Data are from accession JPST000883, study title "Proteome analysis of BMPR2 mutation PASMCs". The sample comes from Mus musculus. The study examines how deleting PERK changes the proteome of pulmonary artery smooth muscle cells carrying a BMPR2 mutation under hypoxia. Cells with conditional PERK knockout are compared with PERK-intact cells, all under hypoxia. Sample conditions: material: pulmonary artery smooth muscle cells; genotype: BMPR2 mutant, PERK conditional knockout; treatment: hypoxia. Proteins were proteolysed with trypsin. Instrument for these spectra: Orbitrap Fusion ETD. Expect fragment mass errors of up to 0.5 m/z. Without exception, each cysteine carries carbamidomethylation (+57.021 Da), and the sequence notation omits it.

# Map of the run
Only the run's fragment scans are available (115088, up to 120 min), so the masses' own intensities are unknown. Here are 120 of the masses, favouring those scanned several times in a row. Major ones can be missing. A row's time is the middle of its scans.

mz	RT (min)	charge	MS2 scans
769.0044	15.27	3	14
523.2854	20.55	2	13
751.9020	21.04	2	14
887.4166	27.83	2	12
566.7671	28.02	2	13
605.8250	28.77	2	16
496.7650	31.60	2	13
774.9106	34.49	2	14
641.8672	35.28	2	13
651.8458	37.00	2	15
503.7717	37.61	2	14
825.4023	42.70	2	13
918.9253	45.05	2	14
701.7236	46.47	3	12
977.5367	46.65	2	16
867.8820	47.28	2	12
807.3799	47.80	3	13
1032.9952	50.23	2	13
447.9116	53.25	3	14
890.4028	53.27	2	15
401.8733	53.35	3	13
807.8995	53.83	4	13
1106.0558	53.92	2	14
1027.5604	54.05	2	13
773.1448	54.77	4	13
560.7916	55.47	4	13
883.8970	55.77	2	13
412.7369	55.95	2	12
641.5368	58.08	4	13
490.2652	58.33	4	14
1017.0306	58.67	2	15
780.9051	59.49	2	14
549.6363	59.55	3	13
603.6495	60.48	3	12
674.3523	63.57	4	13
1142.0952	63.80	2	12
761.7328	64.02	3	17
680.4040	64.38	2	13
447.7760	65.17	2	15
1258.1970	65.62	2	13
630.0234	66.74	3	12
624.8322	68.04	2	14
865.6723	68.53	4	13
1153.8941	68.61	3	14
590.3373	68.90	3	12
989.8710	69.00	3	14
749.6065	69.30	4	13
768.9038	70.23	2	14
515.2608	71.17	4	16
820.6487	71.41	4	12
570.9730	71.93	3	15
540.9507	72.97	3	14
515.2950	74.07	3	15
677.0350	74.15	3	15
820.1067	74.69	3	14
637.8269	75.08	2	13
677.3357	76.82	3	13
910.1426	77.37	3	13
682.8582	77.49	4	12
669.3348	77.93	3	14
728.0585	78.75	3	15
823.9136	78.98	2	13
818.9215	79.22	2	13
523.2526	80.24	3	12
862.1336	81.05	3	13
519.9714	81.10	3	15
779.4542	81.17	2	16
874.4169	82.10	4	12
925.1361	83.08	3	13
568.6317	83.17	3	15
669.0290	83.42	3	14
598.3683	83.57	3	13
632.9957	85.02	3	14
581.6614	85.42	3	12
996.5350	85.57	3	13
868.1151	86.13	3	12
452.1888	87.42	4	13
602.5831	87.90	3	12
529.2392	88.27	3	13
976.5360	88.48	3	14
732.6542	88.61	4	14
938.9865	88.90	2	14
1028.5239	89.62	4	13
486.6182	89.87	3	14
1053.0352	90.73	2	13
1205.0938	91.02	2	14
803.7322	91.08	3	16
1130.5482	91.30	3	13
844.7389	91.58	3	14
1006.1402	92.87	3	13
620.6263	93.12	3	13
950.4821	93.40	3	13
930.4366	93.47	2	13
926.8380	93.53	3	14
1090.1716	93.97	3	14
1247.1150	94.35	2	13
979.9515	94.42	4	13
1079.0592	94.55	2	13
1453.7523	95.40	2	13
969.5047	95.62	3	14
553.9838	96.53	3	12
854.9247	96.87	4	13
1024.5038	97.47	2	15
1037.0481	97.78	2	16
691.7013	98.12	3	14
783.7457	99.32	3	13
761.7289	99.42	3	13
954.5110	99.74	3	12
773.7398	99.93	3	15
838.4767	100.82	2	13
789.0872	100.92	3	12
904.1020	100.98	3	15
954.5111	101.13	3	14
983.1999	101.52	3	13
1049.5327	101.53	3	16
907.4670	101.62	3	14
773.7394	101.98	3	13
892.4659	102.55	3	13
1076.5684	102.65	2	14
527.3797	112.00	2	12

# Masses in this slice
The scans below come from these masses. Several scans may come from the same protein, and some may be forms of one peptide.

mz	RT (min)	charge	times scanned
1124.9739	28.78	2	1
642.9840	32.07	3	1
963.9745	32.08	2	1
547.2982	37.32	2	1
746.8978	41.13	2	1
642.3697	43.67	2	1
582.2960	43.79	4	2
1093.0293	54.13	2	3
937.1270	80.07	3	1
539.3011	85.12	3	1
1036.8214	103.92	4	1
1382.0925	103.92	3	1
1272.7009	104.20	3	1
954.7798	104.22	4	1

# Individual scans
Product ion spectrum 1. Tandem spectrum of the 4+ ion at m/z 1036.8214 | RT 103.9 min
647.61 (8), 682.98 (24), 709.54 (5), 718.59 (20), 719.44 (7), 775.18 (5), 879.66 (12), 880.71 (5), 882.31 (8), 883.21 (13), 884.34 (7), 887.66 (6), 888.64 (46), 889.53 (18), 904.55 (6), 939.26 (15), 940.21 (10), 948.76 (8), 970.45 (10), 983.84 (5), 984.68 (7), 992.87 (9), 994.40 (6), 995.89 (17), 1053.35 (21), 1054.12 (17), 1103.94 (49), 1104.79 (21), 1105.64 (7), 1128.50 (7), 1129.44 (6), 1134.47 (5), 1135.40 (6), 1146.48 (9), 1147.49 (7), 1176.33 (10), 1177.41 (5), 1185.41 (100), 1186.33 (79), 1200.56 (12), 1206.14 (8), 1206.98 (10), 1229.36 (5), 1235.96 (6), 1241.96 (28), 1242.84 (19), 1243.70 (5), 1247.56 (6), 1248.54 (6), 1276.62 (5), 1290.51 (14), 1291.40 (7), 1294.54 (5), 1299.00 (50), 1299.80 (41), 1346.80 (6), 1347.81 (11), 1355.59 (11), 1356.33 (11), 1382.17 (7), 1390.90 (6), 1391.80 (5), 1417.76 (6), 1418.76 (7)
Peak annotations: 887.66: y8 | 939.26: y16++ | 995.89: y17++ +I | 1053.35: y18++ +D | 1103.94: y19++ +T | 1185.41: y20++ +Y | 1241.96: y21++ +L | 1299.00: y22++ +N | 1355.59: y23++ +L | 1390.90: y24++ +A | 1206.14: y31+++ | 1146.48: b10 | 682.98: b12++ +FA | 718.59: b13++ +A | 888.64: b16++ +LNL | 1176.33: y20-H2O++ | 1128.50: b10-H2O | 1418.76: b13-NH3 | 1129.44: b10-H2O isotope | 1147.49: b10 isotope
Top candidate: QLSLSPEEYVFAALNLYTDIINIFLYILTIIGRAKE, 90%

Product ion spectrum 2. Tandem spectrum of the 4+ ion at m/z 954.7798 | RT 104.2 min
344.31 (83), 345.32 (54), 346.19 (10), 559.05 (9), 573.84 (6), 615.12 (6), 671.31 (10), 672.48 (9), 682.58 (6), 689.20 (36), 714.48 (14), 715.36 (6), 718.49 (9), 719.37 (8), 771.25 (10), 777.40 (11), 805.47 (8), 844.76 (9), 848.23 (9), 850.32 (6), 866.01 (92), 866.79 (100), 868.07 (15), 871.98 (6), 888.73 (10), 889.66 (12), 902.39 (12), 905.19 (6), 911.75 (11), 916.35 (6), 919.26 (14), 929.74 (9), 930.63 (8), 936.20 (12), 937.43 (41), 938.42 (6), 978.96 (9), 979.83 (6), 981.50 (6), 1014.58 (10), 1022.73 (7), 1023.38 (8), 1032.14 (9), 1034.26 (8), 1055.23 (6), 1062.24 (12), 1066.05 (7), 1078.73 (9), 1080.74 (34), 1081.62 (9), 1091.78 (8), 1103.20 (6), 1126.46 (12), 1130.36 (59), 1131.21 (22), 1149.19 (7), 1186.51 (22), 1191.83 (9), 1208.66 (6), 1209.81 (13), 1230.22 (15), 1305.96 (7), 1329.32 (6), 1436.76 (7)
Peak annotations: 1208.66: y10 | 888.73: b16++ | 718.49: y12++ or b13++
Top candidate: QLSLSPEEYVFAALNLYTDIINIFLYILTIIGR, 60%

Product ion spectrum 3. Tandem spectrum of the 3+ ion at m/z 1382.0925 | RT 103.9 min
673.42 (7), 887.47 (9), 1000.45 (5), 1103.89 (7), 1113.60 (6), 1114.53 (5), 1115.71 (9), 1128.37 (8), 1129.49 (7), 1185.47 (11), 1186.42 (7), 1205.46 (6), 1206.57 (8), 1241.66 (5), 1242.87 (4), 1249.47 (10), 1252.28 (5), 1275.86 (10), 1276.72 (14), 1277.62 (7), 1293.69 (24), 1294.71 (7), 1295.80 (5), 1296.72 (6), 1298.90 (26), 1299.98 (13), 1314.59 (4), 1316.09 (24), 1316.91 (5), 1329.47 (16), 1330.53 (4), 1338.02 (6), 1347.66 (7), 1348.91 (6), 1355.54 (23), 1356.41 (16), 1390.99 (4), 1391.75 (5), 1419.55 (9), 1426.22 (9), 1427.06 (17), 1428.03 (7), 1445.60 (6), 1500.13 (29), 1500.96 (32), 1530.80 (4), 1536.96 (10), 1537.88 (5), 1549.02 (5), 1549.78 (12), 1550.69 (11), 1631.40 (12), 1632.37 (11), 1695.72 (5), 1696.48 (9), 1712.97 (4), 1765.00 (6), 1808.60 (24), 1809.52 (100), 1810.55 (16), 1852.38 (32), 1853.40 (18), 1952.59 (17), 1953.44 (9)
Same neutral mass as scan 1, in a different charge state and at about the same time. The peaks in common include scan 1's y8, y19++, y20++, y21++, y22++, y23++ and y24++.
Peak annotations: 673.42: y6 | 887.47: y8 +TI | 1113.60: y10 +IL | 1276.72: y11 +Y | 1536.96: y13 +FL | 1103.89: y19++ | 1185.47: y20++ +Y | 1241.66: y21++ +L | 1298.90: y22++ +N | 1355.54: y23++ +L | 1390.99: y24++ +A | 1500.13: y26++ +FA | 1549.78: y27++ +V | 1631.40: y28++ +Y | 1695.72: y29++ +E | 1808.60: y31++ +PE | 1852.38: y32++ +S | 1293.69: b11 | 1549.02: b14 +AAL | 1347.66: b12-NH3 | 1530.80: b14-H2O | 1426.22: y25++ or b25-H2O++ | 1114.53: y10 isotope | 1277.62: y11 isotope | 1294.71: b11 isotope | 1537.88: y13 isotope
Top candidate: QLSLSPEEYVFAALNLYTDIINIFLYILTIIGRAKE, 99%

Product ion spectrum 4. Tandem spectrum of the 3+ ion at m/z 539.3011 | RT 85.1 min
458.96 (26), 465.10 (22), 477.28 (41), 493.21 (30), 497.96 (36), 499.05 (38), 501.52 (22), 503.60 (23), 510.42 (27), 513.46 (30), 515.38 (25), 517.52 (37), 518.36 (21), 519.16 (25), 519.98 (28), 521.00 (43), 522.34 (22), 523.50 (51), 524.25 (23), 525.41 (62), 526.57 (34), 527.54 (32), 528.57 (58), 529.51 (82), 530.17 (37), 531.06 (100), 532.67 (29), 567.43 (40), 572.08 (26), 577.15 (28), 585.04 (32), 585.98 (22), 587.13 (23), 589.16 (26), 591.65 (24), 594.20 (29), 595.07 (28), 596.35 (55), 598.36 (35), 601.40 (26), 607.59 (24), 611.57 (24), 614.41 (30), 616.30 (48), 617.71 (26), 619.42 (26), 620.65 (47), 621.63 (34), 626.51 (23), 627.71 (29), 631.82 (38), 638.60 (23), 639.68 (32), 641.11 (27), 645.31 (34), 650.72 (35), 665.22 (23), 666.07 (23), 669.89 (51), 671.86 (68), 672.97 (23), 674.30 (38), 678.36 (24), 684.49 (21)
Peak annotations: none made
Top candidate: unassigned

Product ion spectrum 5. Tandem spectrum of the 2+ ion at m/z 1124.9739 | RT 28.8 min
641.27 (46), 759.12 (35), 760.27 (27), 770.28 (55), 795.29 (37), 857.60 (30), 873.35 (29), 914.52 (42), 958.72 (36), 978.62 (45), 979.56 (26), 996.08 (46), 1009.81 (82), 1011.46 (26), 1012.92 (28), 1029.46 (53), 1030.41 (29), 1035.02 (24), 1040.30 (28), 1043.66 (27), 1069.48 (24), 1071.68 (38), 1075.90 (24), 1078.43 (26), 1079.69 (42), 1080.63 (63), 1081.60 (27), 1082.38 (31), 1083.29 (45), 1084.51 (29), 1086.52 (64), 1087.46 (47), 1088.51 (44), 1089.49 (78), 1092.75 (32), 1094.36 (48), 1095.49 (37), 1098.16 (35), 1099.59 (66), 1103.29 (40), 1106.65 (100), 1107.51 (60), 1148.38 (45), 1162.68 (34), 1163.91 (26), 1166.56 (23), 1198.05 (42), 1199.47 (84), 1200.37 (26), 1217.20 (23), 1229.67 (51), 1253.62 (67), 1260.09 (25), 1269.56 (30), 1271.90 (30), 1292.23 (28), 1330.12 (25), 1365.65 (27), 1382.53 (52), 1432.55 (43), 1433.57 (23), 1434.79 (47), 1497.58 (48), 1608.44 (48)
Peak annotations: 641.27: y5 | 770.28: y6 +E | 1029.46: y8 +CV | 1166.56: y9 +H | 1253.62: y10 +S | 1382.53: y11 +E | 1497.58: y12 +D | 857.60: y14++ +DT | 1083.29: b10 | 1608.44: b14 | 873.35: b15++ +H | 1011.46: y8-H2O | 1030.41: y8 isotope
Top candidate: SIGYDDTDESHCVEHIESR, 99%

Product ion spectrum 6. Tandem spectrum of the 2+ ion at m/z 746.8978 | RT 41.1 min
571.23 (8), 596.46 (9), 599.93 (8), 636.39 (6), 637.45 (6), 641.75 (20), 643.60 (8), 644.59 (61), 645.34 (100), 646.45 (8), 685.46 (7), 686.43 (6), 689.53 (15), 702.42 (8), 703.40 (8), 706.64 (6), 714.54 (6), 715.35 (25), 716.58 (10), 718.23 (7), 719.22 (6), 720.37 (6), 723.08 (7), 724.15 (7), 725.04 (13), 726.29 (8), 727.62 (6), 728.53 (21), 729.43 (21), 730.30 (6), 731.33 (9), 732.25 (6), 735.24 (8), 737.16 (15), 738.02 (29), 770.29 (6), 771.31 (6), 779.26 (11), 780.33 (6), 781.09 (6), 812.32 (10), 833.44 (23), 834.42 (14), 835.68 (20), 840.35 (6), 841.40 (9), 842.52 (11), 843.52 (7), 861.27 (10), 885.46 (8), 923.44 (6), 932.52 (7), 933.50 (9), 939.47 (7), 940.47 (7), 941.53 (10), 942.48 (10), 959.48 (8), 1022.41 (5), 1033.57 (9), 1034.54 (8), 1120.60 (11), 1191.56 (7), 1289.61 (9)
Peak annotations: 833.44: y8 | 932.52: y9 +V | 1033.57: y10 +T | 1120.60: y11 +S | 1191.56: y12 +A | 596.46: y12++ | 885.46: b10-H2O | 689.53: y6 or y14++ | 729.43: b8-H2O or y7-NH3 | 738.02: precursor-H2O++ | 834.42: y8 isotope | 1034.54: y10 isotope
Top candidate: DSVASTVSGVVDKTK, 90%

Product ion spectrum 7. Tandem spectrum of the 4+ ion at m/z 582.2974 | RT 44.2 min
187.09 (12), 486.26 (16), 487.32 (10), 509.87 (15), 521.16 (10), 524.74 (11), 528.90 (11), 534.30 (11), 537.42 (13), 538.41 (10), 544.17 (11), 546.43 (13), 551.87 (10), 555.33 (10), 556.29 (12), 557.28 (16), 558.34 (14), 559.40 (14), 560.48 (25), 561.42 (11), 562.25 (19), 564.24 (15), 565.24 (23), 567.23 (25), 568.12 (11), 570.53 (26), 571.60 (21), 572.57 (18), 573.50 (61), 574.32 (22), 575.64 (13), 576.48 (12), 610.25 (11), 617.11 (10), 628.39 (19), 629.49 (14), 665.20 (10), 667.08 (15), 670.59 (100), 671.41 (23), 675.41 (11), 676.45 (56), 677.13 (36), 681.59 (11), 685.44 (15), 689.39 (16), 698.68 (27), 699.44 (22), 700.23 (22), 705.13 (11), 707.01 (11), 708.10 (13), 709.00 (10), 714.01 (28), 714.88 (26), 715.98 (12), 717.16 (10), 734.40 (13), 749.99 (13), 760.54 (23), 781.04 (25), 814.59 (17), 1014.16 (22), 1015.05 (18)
Peak annotations: 187.09: y2 +PA | 557.28: y5 +TRI | 628.39: y6 +A | 749.99: b14++ | 814.59: b15++ +E | 1014.16: b19++ | 670.59: b19-H2O+++ | 676.45: b19+++ or b13-H2O++ | 685.44: b13++ or a7
Top candidate: TLAEINANRADAEEEAATRIPA, 99%

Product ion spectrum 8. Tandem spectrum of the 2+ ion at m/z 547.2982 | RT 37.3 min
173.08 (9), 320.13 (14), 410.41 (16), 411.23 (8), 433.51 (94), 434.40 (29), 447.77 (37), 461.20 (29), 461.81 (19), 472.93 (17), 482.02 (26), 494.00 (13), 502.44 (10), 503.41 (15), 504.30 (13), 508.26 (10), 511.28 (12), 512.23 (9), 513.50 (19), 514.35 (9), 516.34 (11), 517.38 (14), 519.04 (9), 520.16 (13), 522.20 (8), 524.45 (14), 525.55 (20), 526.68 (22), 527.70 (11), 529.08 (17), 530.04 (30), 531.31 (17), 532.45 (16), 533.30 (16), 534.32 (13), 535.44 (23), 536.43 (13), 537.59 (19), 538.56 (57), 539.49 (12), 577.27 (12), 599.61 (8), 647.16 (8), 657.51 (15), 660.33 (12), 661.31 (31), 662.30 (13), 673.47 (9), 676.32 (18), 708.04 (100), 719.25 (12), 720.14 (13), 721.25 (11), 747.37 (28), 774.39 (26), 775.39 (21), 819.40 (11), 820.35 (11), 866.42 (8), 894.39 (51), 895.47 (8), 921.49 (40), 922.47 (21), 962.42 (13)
Peak annotations: 661.31: y6 | 774.39: y7 +I | 921.49: y8 +F | 461.20: y8++ | 173.08: b2 +TA | 320.13: b3 +F | 676.32: b6 +IKD | 962.42: b9 +QSA | 538.56: precursor-H2O++ | 662.30: y6 isotope | 922.47: y8 isotope
Top candidate: TAFIKDQSAL, 99%

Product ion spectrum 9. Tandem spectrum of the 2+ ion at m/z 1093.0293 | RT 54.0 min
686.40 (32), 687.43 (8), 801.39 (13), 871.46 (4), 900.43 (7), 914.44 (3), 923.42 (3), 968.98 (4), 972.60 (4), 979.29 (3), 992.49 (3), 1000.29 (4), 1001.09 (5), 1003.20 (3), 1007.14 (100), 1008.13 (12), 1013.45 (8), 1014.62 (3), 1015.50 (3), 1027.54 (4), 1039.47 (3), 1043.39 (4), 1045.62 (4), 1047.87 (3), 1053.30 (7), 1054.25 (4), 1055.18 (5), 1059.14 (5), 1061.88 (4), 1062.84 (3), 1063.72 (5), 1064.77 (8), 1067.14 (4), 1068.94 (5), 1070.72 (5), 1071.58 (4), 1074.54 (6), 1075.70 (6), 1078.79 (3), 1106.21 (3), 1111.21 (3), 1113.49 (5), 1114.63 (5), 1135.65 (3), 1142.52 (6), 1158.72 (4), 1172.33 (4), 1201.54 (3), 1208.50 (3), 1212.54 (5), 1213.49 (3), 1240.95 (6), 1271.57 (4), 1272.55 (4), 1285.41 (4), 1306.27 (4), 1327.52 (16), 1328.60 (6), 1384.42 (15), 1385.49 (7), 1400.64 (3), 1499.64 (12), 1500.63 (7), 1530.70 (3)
Peak annotations: 900.43: y8 | 1013.45: y9 +L | 1114.63: y10 +T | 1327.52: y12 +NV | 972.60: b8 | 1499.64: b14-NH3 | 1014.62: y9 isotope | 1328.60: y12 isotope | 1500.63: b14-NH3 isotope
Top candidate: KM(+15.99)RNQPSNVTLSSGFM(+15.99)AER, 90%

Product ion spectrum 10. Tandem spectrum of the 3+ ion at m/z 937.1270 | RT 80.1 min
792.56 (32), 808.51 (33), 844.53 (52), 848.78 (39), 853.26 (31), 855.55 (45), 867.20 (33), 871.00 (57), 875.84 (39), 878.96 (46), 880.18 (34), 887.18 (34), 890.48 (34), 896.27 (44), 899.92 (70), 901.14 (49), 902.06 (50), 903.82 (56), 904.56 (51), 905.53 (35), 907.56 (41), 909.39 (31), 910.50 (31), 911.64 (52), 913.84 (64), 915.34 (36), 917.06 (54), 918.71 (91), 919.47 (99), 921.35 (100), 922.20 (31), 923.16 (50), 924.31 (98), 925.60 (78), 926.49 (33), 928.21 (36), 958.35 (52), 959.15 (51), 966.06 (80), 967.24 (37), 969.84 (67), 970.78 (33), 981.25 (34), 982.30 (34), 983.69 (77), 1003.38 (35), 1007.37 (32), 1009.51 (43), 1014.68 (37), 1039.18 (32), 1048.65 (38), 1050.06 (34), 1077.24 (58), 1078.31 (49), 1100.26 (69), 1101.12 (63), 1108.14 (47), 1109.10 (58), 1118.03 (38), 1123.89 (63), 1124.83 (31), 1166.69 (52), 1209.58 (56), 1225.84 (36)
Peak annotations: none made
Top candidate: unknown

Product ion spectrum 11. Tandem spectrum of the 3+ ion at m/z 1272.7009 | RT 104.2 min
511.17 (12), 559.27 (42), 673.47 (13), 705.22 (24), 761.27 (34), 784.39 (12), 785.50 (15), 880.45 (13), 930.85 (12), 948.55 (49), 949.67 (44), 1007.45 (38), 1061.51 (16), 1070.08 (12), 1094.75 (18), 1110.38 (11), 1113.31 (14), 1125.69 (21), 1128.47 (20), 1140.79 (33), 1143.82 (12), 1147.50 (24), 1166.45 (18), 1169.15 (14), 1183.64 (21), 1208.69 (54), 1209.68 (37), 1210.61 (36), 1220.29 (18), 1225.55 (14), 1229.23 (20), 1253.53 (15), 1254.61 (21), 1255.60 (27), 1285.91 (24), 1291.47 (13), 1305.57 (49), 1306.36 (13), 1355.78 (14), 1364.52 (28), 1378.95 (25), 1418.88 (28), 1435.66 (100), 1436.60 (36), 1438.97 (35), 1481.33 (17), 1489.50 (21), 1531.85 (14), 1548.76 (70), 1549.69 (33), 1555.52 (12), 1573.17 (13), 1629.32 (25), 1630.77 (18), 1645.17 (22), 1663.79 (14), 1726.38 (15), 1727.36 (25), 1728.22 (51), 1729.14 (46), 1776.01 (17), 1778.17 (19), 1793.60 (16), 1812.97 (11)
Compared with scan 3, this peptide measures about 328.17 Da lighter. Shared peaks include that scan's b14. Shifted by that mass: scan 3's y8 to 559.27 (y5 here), y10 to 785.50 (y7 here), y11 to 948.55 (y8 here), y13 to 1208.69 (y10 here).
Peak annotations: 559.27: y5 | 785.50: y7 +IL | 948.55: y8 +Y | 1061.51: y9 +L | 1208.69: y10 +F | 1364.52: b12 | 1435.66: b13 +A | 1548.76: b14 +L | 1573.17: b27++ | 1629.32: b28++ +L | 1128.47: b10-H2O | 1727.36: b30-H2O++ | 1125.69: b20-H2O++ or y19-H2O++ | 1531.85: y13-NH3 or y26++ | 1209.68: y10 isotope | 1436.60: b13 isotope | 1549.69: b14 isotope
Top candidate: QLSLSPEEYVFAALNLYTDIINIFLYILTIIGR, 90%

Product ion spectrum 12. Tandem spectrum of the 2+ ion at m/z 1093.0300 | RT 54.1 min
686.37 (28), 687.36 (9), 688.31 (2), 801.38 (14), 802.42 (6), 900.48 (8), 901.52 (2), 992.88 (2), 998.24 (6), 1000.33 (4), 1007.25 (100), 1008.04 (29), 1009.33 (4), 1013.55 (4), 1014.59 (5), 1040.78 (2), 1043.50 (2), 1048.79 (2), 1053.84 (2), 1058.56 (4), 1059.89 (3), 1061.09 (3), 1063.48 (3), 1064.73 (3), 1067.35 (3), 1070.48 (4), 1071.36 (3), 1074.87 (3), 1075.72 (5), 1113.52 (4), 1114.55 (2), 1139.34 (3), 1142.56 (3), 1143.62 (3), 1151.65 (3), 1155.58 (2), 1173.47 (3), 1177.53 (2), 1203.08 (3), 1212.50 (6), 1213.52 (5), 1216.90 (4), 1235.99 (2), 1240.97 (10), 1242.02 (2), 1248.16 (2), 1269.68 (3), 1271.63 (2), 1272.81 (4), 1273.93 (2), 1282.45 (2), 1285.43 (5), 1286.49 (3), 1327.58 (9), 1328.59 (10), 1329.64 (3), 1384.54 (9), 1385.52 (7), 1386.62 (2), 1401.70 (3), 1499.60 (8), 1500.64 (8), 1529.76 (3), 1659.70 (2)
The same precursor as scan 9 and at about the same time. Shared peaks include scan 9's y8, y9 and y12.
Peak annotations: 900.48: y8 | 1013.55: y9 +L | 1327.58: y12 +NVT | 1155.58: b10-NH3 | 1499.60: b14-NH3 | 1043.50: a9 | 901.52: y8 isotope | 1500.64: b14-NH3 isotope
Top candidate: KM(+15.99)RNQPSNVTLSSGFM(+15.99)AER, 90%

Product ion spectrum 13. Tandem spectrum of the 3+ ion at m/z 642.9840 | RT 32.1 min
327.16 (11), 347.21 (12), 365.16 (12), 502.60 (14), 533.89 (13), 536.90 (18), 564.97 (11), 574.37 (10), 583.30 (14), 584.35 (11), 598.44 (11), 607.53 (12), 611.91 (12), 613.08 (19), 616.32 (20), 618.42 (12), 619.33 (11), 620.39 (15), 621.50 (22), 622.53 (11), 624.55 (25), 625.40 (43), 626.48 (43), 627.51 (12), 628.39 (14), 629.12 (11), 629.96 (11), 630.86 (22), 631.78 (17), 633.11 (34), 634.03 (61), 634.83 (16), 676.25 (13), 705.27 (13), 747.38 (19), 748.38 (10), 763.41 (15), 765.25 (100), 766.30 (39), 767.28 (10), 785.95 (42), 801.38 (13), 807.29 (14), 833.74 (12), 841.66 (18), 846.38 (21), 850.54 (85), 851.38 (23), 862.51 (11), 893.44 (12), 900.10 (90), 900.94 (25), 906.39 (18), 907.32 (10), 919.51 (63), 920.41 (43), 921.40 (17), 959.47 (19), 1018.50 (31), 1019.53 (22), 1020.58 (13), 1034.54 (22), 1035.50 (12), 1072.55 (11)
Peak annotations: 765.25: y6 | 893.44: y7 +K | 785.95: y13++ | 850.54: y14++ +E | 900.10: y15++ +V | 676.25: b6 | 807.29: b7 +M | 906.39: b8 +V | 1034.54: b9 +Q | 766.30: y6 isotope | 907.32: b8 isotope | 1035.50: b9 isotope
Top candidate: KVEGFDMVQKPSNYER, 99%

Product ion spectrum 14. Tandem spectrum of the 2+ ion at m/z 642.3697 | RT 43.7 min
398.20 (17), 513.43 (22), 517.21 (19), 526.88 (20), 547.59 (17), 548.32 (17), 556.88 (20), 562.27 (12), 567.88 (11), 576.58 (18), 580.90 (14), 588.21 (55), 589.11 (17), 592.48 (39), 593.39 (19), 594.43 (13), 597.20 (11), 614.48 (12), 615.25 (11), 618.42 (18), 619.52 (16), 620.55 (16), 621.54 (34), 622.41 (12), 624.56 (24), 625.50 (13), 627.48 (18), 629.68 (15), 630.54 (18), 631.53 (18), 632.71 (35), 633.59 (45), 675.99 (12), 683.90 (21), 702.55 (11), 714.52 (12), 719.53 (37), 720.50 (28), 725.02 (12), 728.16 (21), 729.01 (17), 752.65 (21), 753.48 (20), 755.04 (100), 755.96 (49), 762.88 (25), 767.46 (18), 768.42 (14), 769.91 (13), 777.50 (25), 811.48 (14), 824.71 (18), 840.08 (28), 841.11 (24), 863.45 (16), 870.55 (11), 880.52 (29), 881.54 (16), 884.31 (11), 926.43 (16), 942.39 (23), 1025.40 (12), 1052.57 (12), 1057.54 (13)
Peak annotations: 517.21: y5 | 630.54: y6 +L | 1057.54: y10 | 597.20: b5 | 767.46: b7 +GL | 880.52: b8 +L | 1052.57: b10 +GD | 863.45: b8-NH3 | 633.59: precursor-H2O++ | 881.54: b8 isotope
Top candidate: LLKQNGLLGDVN, 90%

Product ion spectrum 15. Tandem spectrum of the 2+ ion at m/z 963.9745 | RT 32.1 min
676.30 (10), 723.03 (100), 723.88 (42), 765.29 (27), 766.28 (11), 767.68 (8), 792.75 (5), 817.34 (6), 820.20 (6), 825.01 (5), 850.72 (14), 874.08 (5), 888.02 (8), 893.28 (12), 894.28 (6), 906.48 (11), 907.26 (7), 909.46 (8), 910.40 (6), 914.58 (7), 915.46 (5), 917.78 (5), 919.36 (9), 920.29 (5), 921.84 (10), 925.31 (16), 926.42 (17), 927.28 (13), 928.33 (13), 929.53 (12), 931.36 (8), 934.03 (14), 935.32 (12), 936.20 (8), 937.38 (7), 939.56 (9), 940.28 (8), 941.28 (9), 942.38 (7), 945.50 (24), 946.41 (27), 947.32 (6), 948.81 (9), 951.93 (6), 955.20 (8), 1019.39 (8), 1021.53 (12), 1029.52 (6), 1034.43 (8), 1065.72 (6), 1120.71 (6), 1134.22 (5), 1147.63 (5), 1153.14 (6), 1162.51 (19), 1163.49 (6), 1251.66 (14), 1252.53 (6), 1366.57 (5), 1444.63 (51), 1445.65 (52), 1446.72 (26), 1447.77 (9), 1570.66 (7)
The same neutral mass as scan 13, in a different charge state and at about the same time. Shared peaks include scan 13's b6, b8, b9, y6, y7 and y14++.
Peak annotations: 765.29: y6 | 893.28: y7 +K | 1021.53: y8 +Q | 1120.71: y9 +V | 1251.66: y10 +M | 1366.57: y11 +D | 1570.66: y13 +GF | 850.72: y14++ +E | 676.30: b6 | 906.48: b8 +MV | 1034.43: b9 +Q | 1162.51: b10 +K | 955.20: precursor-H2O++ | 766.28: y6 isotope | 894.28: y7 isotope | 1163.49: b10 isotope | 1252.53: y10 isotope
Top candidate: KVEGFDMVQKPSNYER, 90%

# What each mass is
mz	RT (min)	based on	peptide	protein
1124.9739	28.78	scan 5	SIGYDDTDESHCVEHIESR	Plin2
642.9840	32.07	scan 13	KVEGFDMVQKPSNYER	Plin2
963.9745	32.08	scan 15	KVEGFDMVQKPSNYER	Plin2
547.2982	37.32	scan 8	TAFIKDQSAL	Furin
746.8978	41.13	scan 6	DSVASTVSGVVDKTK	Plin2
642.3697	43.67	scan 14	LLKQNGLLGDVN	Hvcn1
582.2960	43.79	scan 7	TLAEINANRADAEEEAATRIPA	Dync1i2
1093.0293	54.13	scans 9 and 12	KM(+15.99)RNQPSNVTLSSGFM(+15.99)AER	Pop1
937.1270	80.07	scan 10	no label	-
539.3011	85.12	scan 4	no label	-
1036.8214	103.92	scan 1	QLSLSPEEYVFAALNLYTDIINIFLYILTIIGRAKE	Grina
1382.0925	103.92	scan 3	QLSLSPEEYVFAALNLYTDIINIFLYILTIIGRAKE	Grina
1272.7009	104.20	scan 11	QLSLSPEEYVFAALNLYTDIINIFLYILTIIGR	Grina
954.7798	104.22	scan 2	QLSLSPEEYVFAALNLYTDIINIFLYILTIIGR (uncertain)	Grina, if the peptide is right

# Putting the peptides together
- Scans 1, 3 and 11: 2 peptides of Protein lifeguard 1 (Grina, Q9ESF4). These scans cover residues 310-345 of its 345 residues. Scan 2 may belong here too.
- Scans 5, 6, 13 and 15: 3 peptides of Perilipin-2 (Plin2, P43883). These scans cover residues 128-142, 202-217 and 289-307 of its 425 residues.